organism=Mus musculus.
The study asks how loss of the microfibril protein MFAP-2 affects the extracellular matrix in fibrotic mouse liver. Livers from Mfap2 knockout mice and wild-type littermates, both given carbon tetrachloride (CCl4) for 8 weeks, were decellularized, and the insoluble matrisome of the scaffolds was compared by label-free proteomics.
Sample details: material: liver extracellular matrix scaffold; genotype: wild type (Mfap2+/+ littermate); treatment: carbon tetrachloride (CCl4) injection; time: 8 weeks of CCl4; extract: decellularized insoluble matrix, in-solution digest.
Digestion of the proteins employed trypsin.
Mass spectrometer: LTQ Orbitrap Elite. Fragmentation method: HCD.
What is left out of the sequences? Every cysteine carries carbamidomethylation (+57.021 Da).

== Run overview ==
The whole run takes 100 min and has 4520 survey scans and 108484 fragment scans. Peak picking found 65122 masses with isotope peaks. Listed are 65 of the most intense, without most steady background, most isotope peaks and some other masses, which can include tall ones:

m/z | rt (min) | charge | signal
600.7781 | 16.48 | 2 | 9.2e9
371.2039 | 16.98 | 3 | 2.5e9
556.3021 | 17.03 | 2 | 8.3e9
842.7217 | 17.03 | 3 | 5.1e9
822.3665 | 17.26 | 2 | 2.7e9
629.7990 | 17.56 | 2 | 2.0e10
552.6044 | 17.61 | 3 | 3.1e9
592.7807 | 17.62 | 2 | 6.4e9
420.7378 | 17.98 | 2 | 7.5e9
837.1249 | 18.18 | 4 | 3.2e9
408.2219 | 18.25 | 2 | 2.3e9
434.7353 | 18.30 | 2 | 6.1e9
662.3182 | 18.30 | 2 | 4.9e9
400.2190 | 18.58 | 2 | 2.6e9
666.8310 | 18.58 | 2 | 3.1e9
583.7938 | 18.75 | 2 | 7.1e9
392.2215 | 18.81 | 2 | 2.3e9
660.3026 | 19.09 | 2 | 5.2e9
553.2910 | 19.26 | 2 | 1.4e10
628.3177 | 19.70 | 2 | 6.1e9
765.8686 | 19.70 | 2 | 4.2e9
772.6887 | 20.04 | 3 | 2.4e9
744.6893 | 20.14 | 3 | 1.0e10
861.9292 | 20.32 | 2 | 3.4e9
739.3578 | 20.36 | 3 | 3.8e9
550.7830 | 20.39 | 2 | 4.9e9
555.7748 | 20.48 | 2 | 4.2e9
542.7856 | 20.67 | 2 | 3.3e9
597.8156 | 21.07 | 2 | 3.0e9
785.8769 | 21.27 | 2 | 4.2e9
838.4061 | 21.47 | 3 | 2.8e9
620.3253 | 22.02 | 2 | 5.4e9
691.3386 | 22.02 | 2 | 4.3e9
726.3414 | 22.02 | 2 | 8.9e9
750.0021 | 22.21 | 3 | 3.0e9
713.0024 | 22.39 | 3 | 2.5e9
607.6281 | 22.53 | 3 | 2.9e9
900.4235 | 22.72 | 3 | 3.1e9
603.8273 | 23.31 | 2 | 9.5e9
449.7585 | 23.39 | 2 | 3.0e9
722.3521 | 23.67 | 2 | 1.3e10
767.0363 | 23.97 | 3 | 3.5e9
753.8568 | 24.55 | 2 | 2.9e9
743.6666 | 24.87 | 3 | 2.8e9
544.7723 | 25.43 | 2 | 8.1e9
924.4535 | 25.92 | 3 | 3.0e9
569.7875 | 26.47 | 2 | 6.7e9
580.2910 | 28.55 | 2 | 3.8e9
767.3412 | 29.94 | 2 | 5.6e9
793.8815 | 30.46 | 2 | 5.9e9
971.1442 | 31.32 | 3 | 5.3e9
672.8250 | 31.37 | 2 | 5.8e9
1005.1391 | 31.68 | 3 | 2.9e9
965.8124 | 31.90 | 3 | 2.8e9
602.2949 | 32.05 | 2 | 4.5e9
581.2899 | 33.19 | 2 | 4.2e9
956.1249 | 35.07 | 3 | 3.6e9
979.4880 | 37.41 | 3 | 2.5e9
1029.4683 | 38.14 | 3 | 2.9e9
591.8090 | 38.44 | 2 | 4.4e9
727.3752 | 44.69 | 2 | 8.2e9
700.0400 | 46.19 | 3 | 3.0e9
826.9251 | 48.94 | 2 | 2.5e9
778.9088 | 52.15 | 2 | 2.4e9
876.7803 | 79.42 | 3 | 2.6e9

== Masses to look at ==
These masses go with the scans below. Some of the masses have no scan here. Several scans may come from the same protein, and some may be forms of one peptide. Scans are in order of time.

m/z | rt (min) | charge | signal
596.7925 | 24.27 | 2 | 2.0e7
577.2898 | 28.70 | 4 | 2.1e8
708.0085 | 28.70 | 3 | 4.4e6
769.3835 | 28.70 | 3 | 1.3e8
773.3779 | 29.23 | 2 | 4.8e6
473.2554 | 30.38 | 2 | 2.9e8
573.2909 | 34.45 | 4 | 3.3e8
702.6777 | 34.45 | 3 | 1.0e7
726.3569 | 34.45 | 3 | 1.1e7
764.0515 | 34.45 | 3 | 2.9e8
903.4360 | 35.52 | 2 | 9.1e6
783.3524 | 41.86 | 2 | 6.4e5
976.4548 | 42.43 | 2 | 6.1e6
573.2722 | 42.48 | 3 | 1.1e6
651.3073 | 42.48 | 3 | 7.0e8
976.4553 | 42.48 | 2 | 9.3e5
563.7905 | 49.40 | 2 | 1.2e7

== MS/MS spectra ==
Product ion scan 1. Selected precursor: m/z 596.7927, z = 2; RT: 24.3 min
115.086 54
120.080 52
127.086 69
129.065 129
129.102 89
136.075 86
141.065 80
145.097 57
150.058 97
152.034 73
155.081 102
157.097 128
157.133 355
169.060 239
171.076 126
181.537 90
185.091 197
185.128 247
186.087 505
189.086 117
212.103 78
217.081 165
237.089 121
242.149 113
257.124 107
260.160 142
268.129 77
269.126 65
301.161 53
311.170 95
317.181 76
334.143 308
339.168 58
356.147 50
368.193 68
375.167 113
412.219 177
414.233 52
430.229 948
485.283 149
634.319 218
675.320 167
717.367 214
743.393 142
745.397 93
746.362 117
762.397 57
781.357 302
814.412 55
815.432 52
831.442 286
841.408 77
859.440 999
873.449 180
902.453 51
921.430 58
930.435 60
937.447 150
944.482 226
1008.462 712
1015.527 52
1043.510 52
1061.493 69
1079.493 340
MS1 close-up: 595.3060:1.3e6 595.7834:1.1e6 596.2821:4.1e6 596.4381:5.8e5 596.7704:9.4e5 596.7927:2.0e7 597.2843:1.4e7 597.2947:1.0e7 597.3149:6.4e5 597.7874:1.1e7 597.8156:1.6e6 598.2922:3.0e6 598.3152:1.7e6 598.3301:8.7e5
Rank 1: IASGRPYNPSM
Conf.: 99%
Close rivals: none
Fragment matches: 136.08: imm. Y | 150.06: y1+ | 157.10: internal-PS-CO | 157.13: a2+ | 185.09: internal-PS | 185.13: b2+ | 212.10: internal-NP | 237.09: y2+ | 301.16: internal-SGR | 311.17: b4-H2O+ | 334.14: y3+ | 375.17: internal-PYN | 430.23: b8++ | 485.28: b5+ | 745.40: b7+ | 831.44: a8+ | 859.44: b8+ | 921.43: y8+ | 1008.46: y9+ | 1061.49: y10-H2O+ | 1079.49: y10+

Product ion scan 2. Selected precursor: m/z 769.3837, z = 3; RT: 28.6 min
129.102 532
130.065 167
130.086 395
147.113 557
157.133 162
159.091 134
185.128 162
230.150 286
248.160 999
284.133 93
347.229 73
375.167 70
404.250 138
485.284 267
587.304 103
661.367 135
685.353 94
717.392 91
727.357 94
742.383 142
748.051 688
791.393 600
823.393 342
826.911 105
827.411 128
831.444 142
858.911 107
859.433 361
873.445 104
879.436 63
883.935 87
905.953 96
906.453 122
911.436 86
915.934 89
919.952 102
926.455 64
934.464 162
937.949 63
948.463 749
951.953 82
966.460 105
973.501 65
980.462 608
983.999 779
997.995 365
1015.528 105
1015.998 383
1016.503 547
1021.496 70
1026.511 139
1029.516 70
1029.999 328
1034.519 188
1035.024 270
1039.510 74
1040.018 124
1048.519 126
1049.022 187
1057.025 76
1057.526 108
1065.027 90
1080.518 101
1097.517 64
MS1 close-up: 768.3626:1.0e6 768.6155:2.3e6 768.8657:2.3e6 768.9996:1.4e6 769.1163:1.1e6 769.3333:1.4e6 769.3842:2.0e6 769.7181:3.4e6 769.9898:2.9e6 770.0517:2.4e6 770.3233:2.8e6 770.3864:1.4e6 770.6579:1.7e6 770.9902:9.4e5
Against scan 1, the neutral mass is about 1113.56 Da heavier. The peaks in common include that scan's b2+, b5+ and b8+.
Rank 1: IASGRPYNPSM(ox)SRPDAWGVTK
Conf.: 99%
Close rivals: none
Fragment matches: 129.10: y1-H2O+ | 130.09: y1-NH3+ | 147.11: y1+ | 157.13: a2+ | 159.09: imm. W | 185.13: b2+ | 230.15: y2-H2O+ | 248.16: y2+ | 347.23: y3+ | 375.17: internal-PYN | 404.25: y4+ | 485.28: b5+ | 661.37: y6+ | 748.05: precursor-CH4SO+++ | 823.39: b15++ | 831.44: a8+ | 858.91: b16++ | 859.43: b8+ | 873.45: y8+ | 879.44: y16-CH4SO++ | 911.44: y16++ | 951.95: b17++ | 980.46: b18++ | 1026.51: b10-NH3+ | 1030.00: b19++ | 1080.52: b20++

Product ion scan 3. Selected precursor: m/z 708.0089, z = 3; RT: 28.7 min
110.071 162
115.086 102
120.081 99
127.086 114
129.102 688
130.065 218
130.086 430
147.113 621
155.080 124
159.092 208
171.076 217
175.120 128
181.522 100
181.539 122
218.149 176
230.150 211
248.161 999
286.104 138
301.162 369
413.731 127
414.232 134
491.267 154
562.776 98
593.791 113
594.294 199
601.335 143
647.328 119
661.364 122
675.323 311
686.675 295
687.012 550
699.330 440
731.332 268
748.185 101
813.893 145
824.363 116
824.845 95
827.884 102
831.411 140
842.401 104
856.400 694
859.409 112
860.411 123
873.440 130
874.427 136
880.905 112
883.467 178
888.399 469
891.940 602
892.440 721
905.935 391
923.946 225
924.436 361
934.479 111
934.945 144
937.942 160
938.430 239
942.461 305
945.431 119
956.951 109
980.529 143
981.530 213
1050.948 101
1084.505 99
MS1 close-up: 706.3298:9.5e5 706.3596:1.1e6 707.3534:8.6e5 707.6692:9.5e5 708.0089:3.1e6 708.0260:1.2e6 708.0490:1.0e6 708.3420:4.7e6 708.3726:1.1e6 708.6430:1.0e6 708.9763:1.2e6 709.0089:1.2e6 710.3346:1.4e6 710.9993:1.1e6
Against scan 2, this peptide measures about 184.12 Da lighter. The two peak together, so the shorter may have broken off the longer in the ion source. The peaks in common include scan 2's y1+, y2+, y6+ and y8+. Moved by the same mass, divided by the ion's charge: that scan's b5+ to 301.16 (b3+ here), b8+ to 675.32 (b6+ here), b15++ to 731.33 (b13++ here), b18++ to 888.40 (b16++ here), b19++ to 937.94 (b17++ here).
Rank 1: SGRPYNPSM(ox)SRPDAWGVTK
Conf.: 75%
Close rivals: SGRPYNPSMSRP(ox)DAWGVTK (confidence 5%); something unlisted (confidence 20%)
Localization is not certain.
Fragment matches, taking the likeliest candidate: 129.10: y1-H2O+ | 130.09: y1-NH3+ | 147.11: y1+ | 159.09: imm. W | 230.15: y2-H2O+ | 248.16: y2+ | 301.16: b3+ | 647.33: a6+ | 661.36: y6+ | 675.32: b6+ | 686.68: precursor-CH4SO+++ | 687.01: precursor-CH4SO+++ M+1 | 731.33: b13++ | 831.41: a8+ | 859.41: b8+ | 860.41: b8+ M+1 | 873.44: y8+ | 888.40: b16++ | 937.94: b17++

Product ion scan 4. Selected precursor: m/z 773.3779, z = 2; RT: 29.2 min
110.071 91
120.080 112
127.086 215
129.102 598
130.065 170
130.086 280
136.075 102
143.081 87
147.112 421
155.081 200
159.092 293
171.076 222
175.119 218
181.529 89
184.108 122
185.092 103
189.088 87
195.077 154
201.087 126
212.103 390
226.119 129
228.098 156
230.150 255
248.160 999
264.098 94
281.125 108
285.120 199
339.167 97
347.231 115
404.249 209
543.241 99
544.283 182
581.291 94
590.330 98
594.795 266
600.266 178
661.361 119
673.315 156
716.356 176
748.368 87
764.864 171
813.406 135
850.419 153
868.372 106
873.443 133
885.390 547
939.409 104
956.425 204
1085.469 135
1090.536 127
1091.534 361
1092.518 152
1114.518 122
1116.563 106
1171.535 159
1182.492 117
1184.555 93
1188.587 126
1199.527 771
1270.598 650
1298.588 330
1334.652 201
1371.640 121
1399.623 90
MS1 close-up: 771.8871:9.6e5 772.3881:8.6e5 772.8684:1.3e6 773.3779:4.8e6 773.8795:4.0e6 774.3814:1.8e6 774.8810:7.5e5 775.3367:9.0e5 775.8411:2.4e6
Relative to scan 2, the neutral mass is about 760.39 Da lighter. The peaks in common include scan 2's y1+, y2+, y3+, y4+, y6+ and y8+. Moved by the same mass, divided by the ion's charge: scan 2's b18++ to 600.27 (b11++ here).
Rank 1: NPSMSRPDAWGVTK
Conf.: 99%
Close rivals: none
Fragment matches: 129.10: y1-H2O+ | 130.09: y1-NH3+ | 147.11: y1+ | 159.09: imm. W | 184.11: a2+ | 185.09: internal-PS | 195.08: b2-NH3+ | 212.10: b2+ | 230.15: y2-H2O+ | 248.16: y2+ | 281.13: b3-H2O+ | 347.23: y3+ | 404.25: y4+ | 590.33: y5+ | 600.27: b11++ | 661.36: y6+ | 673.32: b6+ | 716.36: y13++ | 764.86: precursor-NH3++ | 868.37: b8-NH3+ | 873.44: y8+ | 885.39: b8+ | 939.41: b9-NH3+ | 956.43: b9+ | 1116.56: y10+ | 1171.54: a11+ | 1182.49: b11-NH3+ | 1199.53: b11+ | 1270.60: a12+ | 1298.59: b12+ | 1334.65: y12+ | 1371.64: a13+ | 1399.62: b13+

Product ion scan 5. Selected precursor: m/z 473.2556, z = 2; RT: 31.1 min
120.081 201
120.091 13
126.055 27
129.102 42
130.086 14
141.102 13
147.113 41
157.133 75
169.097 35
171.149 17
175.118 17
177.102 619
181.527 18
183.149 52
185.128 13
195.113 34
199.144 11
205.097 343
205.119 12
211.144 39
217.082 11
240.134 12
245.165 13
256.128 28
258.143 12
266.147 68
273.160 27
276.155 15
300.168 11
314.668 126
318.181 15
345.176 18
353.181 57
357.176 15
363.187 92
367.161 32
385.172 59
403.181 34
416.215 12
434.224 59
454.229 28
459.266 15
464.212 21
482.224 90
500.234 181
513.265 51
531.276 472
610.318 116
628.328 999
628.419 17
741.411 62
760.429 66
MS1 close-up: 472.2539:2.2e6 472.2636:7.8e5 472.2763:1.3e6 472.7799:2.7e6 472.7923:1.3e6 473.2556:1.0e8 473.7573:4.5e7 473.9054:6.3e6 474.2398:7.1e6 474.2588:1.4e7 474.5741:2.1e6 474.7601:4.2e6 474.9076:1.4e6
Rank 1: GFLPPASEK
Conf.: 99%
Close rivals: none
Fragment matches: 120.08: imm. F | 129.10: y1-H2O+ | 130.09: y1-NH3+ | 141.10: internal-PA-CO | 147.11: y1+ | 169.10: internal-PA | 177.10: a2+ | 183.15: internal-LP-CO | 195.11: internal-PP | 205.10: b2+ | 211.14: internal-LP | 217.08: internal-SE | 256.13: internal-PAS | 258.14: y2-H2O+ | 276.16: y2+ | 300.17: b3-H2O+ | 314.67: y6++ | 318.18: b3+ | 345.18: y3-H2O+ | 353.18: internal-PPAS | 363.19: y3+ | 385.17: internal-PASE | 416.22: y4-H2O+ | 434.22: y4+ | 482.22: internal-PPASE | 513.27: y5-H2O+ | 531.28: y5+ | 610.32: y6-H2O+ | 628.33: y6+ | 741.41: y7+

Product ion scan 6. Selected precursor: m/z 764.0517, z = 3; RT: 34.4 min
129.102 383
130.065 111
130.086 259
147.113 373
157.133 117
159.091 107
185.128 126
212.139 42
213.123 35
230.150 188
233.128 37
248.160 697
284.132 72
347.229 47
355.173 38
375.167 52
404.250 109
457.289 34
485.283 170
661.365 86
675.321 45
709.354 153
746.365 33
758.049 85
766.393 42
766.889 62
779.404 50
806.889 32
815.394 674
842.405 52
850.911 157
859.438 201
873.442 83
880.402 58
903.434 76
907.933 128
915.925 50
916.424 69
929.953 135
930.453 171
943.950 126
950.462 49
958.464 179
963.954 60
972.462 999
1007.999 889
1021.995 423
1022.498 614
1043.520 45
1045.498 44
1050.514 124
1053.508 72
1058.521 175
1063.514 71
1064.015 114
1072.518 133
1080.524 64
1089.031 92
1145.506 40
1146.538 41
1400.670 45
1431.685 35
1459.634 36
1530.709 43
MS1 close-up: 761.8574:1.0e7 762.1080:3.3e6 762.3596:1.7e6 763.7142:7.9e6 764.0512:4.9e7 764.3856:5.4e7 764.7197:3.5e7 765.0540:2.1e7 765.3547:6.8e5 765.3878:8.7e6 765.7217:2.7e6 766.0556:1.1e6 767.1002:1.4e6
Compared with scan 2, this peptide measures about 16.00 Da lighter. The peaks in common include that scan's b5+, b8+, y1+, y2+, y3+, y4+, y6+ and y8+. Shifted by that mass, divided by the ion's charge: that scan's b15++ to 815.39, b16++ to 850.91, b17++ to 943.95, b18++ to 972.46, b19++ to 1022.00.
Rank 1: IASGRPYNPSMSRPDAWGVTK
Conf.: 99%
Close rivals: none
Fragment matches: 129.10: y1-H2O+ | 130.09: y1-NH3+ | 147.11: y1+ | 157.13: a2+ | 159.09: imm. W | 185.13: b2+ | 230.15: y2-H2O+ | 248.16: y2+ | 347.23: y3+ | 375.17: internal-PYN | 404.25: y4+ | 457.29: a5+ | 485.28: b5+ | 661.37: y6+ | 709.35: b13++ | 758.05: precursor-H2O+++ | 815.39: b15++ | 850.91: b16++ | 859.44: b8+ | 873.44: y8+ | 903.43: y16++ | 943.95: b17++ | 963.95: b18-NH3++ | 972.46: b18++ | 1022.00: b19++ | 1022.50: b19++ M+1 | 1043.52: b10+ | 1053.51: y19++ | 1063.51: b20-H2O++ | 1064.02: b20-NH3++ | 1072.52: b20++ | 1080.52: y20-NH3++ | 1089.03: y20++ | 1400.67: b13-NH3+

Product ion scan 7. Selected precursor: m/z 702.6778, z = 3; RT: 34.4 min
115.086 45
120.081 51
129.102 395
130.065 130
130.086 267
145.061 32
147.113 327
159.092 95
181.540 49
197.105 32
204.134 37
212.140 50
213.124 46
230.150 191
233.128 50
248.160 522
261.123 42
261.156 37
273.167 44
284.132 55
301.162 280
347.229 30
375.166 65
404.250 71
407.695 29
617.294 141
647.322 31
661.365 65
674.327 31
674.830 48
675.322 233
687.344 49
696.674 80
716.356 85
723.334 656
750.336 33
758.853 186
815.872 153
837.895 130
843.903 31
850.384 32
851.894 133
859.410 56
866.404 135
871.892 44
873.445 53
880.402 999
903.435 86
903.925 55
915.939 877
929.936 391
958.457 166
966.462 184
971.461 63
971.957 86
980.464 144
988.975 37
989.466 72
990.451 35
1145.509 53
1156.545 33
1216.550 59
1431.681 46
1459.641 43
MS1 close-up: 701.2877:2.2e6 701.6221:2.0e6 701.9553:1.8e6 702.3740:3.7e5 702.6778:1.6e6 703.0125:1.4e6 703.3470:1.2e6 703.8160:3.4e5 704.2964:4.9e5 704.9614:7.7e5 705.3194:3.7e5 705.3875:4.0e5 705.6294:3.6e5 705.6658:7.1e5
Compared with scan 6, the neutral mass is about 184.12 Da lighter. The two peak together, so the shorter may have broken off the longer in the ion source. The peaks in common include scan 6's y1+, y2+, y3+, y4+, y6+, y8+ and y16++. Shifted by that mass, divided by the ion's charge: scan 6's b5+ to 301.16 (b3+ here), b8+ to 675.32 (b6+ here), b10+ to 859.41 (b8+ here), b13++ to 617.29 (b11++ here), b15++ to 723.33 (b13++ here).
Rank 1: SGRPYNPSMSRPDAWGVTK
Conf.: 99%
Close rivals: none
Fragment matches: 129.10: y1-H2O+ | 130.09: y1-NH3+ | 145.06: b2+ | 147.11: y1+ | 159.09: imm. W | 230.15: y2-H2O+ | 233.13: internal-PY-CO | 248.16: y2+ | 261.12: internal-PY | 273.17: a3+ | 284.13: b3-NH3+ | 301.16: b3+ | 347.23: y3+ | 375.17: internal-PYN | 404.25: y4+ | 617.29: b11++ | 647.32: a6+ | 661.37: y6+ | 675.32: b6+ | 696.67: precursor-H2O+++ | 716.36: y13++ | 723.33: b13++ | 750.34: b14-NH3++ | 758.85: b14++ | 851.89: b15++ | 859.41: b8+ | 871.89: b16-NH3++ | 873.45: y8+ | 880.40: b16++ | 903.44: y16++ | 929.94: b17++ | 971.46: b18-H2O++ | 971.96: b18-NH3++ | 980.46: b18++ | 990.45: b9+ | 1216.55: b11-NH3+

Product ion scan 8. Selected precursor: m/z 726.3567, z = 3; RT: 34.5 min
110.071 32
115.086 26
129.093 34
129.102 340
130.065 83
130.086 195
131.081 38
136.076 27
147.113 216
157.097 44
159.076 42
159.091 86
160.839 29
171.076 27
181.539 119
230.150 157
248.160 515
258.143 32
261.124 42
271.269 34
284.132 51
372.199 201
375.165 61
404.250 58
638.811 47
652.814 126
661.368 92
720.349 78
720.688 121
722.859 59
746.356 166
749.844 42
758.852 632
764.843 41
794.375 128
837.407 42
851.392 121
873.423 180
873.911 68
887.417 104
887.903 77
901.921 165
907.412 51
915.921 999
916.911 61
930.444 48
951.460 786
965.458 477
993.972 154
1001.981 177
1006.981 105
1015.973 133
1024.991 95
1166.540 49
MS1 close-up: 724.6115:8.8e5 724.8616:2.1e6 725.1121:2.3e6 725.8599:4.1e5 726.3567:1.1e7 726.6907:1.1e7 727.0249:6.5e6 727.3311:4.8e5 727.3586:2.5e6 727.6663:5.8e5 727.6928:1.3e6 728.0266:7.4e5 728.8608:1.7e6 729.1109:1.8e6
Compared with scan 7, the neutral mass is about 71.04 Da heavier. The two peak together, so the shorter may have broken off the longer in the ion source. Shared peaks include that scan's y1+, y2+, y4+ and y6+. Moved by the same mass, divided by the ion's charge: that scan's b3+ to 372.20 (b4+ here), b6+ to 746.36 (b7+ here), b8+ to 930.44 (b9+ here), b11++ to 652.81 (b12++ here), b13++ to 758.85 (b14++ here).
Rank 1: ASGRPYNPSMSRPDAWGVTK
Conf.: 99%
Close rivals: none
Fragment matches: 129.10: y1-H2O+ | 130.09: y1-NH3+ | 131.08: a2+ | 136.08: imm. Y | 147.11: y1+ | 157.10: internal-GV | 159.08: b2+ | 159.09: imm. W | 230.15: y2-H2O+ | 248.16: y2+ | 258.14: internal-GVT | 261.12: internal-PY | 372.20: b4+ | 375.17: internal-PYN | 404.25: y4+ | 652.81: b12++ | 661.37: y6+ | 720.35: precursor-H2O+++ | 720.69: precursor-NH3+++ | 746.36: b7+ | 749.84: b14-H2O++ | 758.85: b14++ | 794.38: b15++ | 887.42: b16++ | 907.41: b17-NH3++ | 915.92: b17++ | 930.44: b9+ | 965.46: b18++ | 1006.98: b19-H2O++ | 1015.97: b19++

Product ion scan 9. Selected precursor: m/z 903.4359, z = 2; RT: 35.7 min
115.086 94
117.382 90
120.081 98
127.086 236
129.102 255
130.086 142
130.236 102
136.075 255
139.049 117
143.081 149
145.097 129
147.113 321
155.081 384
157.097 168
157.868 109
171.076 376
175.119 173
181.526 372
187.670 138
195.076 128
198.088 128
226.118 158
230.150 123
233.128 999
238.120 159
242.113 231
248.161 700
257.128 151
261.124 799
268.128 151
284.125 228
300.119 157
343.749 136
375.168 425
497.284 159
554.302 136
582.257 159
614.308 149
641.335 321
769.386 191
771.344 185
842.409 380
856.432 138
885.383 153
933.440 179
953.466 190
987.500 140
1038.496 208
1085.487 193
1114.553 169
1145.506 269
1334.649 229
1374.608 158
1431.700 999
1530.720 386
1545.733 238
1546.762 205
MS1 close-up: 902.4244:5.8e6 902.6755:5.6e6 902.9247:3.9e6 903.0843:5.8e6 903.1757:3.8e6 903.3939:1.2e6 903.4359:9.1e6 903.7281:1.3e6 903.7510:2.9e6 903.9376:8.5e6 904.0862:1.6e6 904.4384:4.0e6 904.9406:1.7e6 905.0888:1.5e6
Compared with scan 4, the neutral mass is about 260.12 Da heavier. Recurring here: scan 4's y1+, y2+ and y12+. Moved by the same mass: that scan's b6+ to 933.44 (b8+ here), b8+ to 1145.51 (b10+ here).
Rank 1: PYNPSMSRPDAWGVTK
Conf.: 90%
Close rivals: none
Fragment matches: 129.10: y1-H2O+ | 130.09: y1-NH3+ | 136.08: imm. Y | 147.11: y1+ | 157.10: internal-GV | 230.15: y2-H2O+ | 233.13: a2+ | 248.16: y2+ | 261.12: b2+ | 284.13: internal-PDA | 375.17: b3+ | 771.34: b14-NH3++ | 856.43: y8-NH3+ | 933.44: b8+ | 1145.51: b10+ | 1334.65: y12+ | 1431.70: y13+ | 1545.73: y14+

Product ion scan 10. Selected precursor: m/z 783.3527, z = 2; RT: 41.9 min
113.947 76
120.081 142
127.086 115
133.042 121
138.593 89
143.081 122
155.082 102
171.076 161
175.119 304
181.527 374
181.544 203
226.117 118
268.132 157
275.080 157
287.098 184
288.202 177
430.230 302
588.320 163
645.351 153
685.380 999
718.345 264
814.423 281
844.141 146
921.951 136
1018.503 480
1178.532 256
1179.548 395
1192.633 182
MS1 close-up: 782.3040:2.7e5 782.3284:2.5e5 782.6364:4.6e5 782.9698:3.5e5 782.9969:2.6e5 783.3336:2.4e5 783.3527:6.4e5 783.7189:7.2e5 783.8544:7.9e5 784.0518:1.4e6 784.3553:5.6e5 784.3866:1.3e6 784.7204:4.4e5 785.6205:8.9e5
Rank 1: IGGCCGFEPYHIR
Conf.: 99%
Close rivals: none
Fragment matches: 120.08: imm. F | 133.04: imm. C(cam) | 175.12: y1+ | 275.08: internal-GGC | 288.20: y2+ | 588.32: y4+ | 685.38: y5+ | 814.42: y6+ | 1018.50: y8+ | 1178.53: y9+

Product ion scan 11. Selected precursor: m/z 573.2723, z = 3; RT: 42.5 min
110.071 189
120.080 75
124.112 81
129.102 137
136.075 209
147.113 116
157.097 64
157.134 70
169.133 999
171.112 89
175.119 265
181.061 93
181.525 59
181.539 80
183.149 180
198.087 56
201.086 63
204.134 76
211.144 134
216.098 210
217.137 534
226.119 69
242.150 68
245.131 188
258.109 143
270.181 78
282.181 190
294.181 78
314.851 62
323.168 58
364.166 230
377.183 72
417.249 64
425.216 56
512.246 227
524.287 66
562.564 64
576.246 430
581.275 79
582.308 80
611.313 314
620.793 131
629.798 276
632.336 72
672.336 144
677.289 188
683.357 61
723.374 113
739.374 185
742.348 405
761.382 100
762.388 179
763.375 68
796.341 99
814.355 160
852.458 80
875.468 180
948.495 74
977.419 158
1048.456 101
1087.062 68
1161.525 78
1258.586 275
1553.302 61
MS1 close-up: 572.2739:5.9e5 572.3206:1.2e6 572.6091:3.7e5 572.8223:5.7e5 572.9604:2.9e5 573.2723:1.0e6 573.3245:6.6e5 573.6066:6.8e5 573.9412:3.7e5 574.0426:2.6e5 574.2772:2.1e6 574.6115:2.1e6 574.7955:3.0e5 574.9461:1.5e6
Rank 1: LMSQPLAYHTPDCGK
Conf.: 99%
Close rivals: none
Fragment matches: 110.07: imm. H | 129.10: y1-H2O+ | 136.08: imm. Y | 147.11: y1+ | 183.15: internal-PL-CO | 198.09: internal-SQ-H2O | 204.13: y2+ | 211.14: internal-PL | 216.10: internal-SQ | 217.14: a2+ | 226.12: internal-QP | 245.13: b2+ | 282.18: internal-PLA | 364.17: y3+ | 576.25: y5+ | 581.28: y10++ | 582.31: internal-PLAYH | 611.31: b11-H2O++ | 620.79: y11-H2O++ | 629.80: y11++ | 677.29: y6+ | 683.36: internal-PLAYHT | 723.37: b7-H2O+ | 796.34: y7-H2O+ | 814.36: y7+ | 977.42: y8+ | 1048.46: y9+ | 1161.53: y10+ | 1258.59: y11+

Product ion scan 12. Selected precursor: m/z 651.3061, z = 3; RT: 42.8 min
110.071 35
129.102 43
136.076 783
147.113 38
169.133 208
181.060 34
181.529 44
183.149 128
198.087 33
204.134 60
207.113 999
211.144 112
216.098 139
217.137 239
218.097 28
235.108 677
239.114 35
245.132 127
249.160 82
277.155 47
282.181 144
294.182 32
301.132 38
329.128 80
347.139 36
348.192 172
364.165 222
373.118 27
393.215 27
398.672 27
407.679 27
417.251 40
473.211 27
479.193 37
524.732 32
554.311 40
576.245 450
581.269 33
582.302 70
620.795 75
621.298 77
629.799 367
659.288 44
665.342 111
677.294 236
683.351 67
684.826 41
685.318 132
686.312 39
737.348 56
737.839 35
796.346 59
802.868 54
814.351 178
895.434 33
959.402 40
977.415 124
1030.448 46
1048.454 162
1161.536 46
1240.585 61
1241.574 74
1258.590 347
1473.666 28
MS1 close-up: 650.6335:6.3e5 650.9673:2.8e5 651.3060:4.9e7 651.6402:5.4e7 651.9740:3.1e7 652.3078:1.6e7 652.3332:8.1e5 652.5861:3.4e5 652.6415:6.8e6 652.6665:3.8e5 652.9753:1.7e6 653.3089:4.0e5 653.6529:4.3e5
Compared with scan 11, the neutral mass is about 234.10 Da heavier. The two peak together, so the shorter may have broken off the longer in the ion source. The peaks in common include scan 11's y6+, y7+, y8+, y9+, y10+, y10++, y11+ and y11++.
Rank 1: AYLMSQPLAYHTPDCGK
Conf.: 99%
Close rivals: none
Fragment matches: 110.07: imm. H | 129.10: y1-H2O+ | 136.08: imm. Y | 147.11: y1+ | 183.15: internal-PL-CO | 198.09: internal-SQ-H2O | 204.13: y2+ | 207.11: a2+ | 211.14: internal-PL | 216.10: internal-SQ | 217.14: internal-LM-CO | 235.11: b2+ | 239.11: internal-HT | 245.13: internal-LM | 249.16: internal-YL-CO | 277.16: internal-YL | 282.18: internal-PLA | 301.13: internal-YH | 347.14: y3-NH3+ | 348.19: b3+ | 364.17: y3+ | 373.12: internal-PDC | 398.67: y7-H2O++ | 407.68: y7++ | 479.19: y4+ | 524.73: y9++ | 576.25: y5+ | 581.27: y10++ | 582.30: internal-PLAYH | 620.80: y11-H2O++ | 621.30: y11-H2O++ M+1 | 629.80: y11++ | 659.29: y6-H2O+ | 677.29: y6+ | 683.35: internal-PLAYHT | 684.83: y12-H2O++ | 685.32: y12-NH3++ | 737.35: y13++ | 796.35: y7-H2O+ | 802.87: y14++ | 814.35: y7+ | 959.40: y8-H2O+ | 977.42: y8+ | 1030.45: y9-H2O+ | 1048.45: y9+ | 1161.54: y10+ | 1240.59: y11-H2O+ | 1241.57: y11-NH3+ | 1258.59: y11+

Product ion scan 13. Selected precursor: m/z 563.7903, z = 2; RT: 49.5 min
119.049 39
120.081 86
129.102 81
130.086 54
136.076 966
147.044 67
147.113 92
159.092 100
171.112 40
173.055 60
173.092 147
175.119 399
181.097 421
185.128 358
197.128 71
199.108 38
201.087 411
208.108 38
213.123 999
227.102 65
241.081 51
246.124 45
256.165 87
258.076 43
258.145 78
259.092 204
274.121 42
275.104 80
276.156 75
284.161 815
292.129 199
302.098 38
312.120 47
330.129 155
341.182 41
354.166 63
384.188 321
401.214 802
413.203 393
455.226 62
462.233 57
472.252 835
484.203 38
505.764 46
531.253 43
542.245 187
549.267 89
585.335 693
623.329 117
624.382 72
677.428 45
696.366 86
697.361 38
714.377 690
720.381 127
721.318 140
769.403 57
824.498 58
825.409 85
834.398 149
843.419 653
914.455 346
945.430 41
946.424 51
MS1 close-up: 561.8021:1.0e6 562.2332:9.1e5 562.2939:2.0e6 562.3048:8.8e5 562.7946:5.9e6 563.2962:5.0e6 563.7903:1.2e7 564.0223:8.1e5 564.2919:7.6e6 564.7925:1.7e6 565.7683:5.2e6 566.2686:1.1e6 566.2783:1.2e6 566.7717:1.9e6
Rank 1: (fo)-AIAEELAPER
Conf.: 90%
Close rivals: none
Fragment matches: 173.09: internal-AE-CO | 175.12: y1+ | 185.13: a2+ | 199.11: internal-PE-CO | 201.09: internal-AE | 213.12: b2+ | 227.10: internal-PE | 241.08: internal-EE-H2O | 256.17: a3+ | 259.09: internal-EE | 284.16: b3+ | 312.12: internal-AEE-H2O | 330.13: internal-AEE | 384.19: y3-NH3+ | 401.21: y3+ | 413.20: b4+ | 455.23: y4-NH3+ | 472.25: y4+ | 505.76: y9-NH3++ | 542.25: b5+ | 585.34: y5+ | 696.37: y6-H2O+ | 714.38: y6+ | 825.41: y7-H2O+ | 843.42: y7+ | 914.46: y8+

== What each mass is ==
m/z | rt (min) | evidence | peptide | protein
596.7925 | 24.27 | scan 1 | IASGRPYNPSM | Bhmt
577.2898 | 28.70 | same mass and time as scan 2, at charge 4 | IASGRPYNPSM(ox)SRPDAWGVTK | Bhmt
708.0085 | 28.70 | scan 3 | SGRPYNPSM(ox)SRPDAWGVTK (site uncertain) | Bhmt
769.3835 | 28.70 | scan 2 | IASGRPYNPSM(ox)SRPDAWGVTK | Bhmt
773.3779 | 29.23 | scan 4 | NPSMSRPDAWGVTK | Bhmt
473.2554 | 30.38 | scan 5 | GFLPPASEK | Bhmt (or a close relative)
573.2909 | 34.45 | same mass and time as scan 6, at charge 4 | IASGRPYNPSMSRPDAWGVTK | Bhmt
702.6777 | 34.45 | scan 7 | SGRPYNPSMSRPDAWGVTK | Bhmt
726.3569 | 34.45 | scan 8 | ASGRPYNPSMSRPDAWGVTK | Bhmt
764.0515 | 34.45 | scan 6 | IASGRPYNPSMSRPDAWGVTK | Bhmt
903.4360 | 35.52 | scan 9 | PYNPSMSRPDAWGVTK | Bhmt
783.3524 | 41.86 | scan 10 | IGGCCGFEPYHIR | Bhmt (or a close relative)
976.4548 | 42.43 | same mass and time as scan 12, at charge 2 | AYLMSQPLAYHTPDCGK | Bhmt
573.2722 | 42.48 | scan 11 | LMSQPLAYHTPDCGK | Bhmt
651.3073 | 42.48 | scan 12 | AYLMSQPLAYHTPDCGK | Bhmt
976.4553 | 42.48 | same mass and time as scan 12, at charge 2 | AYLMSQPLAYHTPDCGK | Bhmt
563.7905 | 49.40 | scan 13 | (fo)-AIAEELAPER | Bhmt (or a close relative)

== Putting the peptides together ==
- Scans 1, 2, 3, 4, 5, 6, 7, 8, 9, 10, 11, 12 and 13: 11 peptides of Betaine--homocysteine S-methyltransferase 1 (Bhmt, O35490). These scans cover residues 242-258, 296-327 and 357-377 of its 407 residues. 3 of the peptides could also come from a close relative.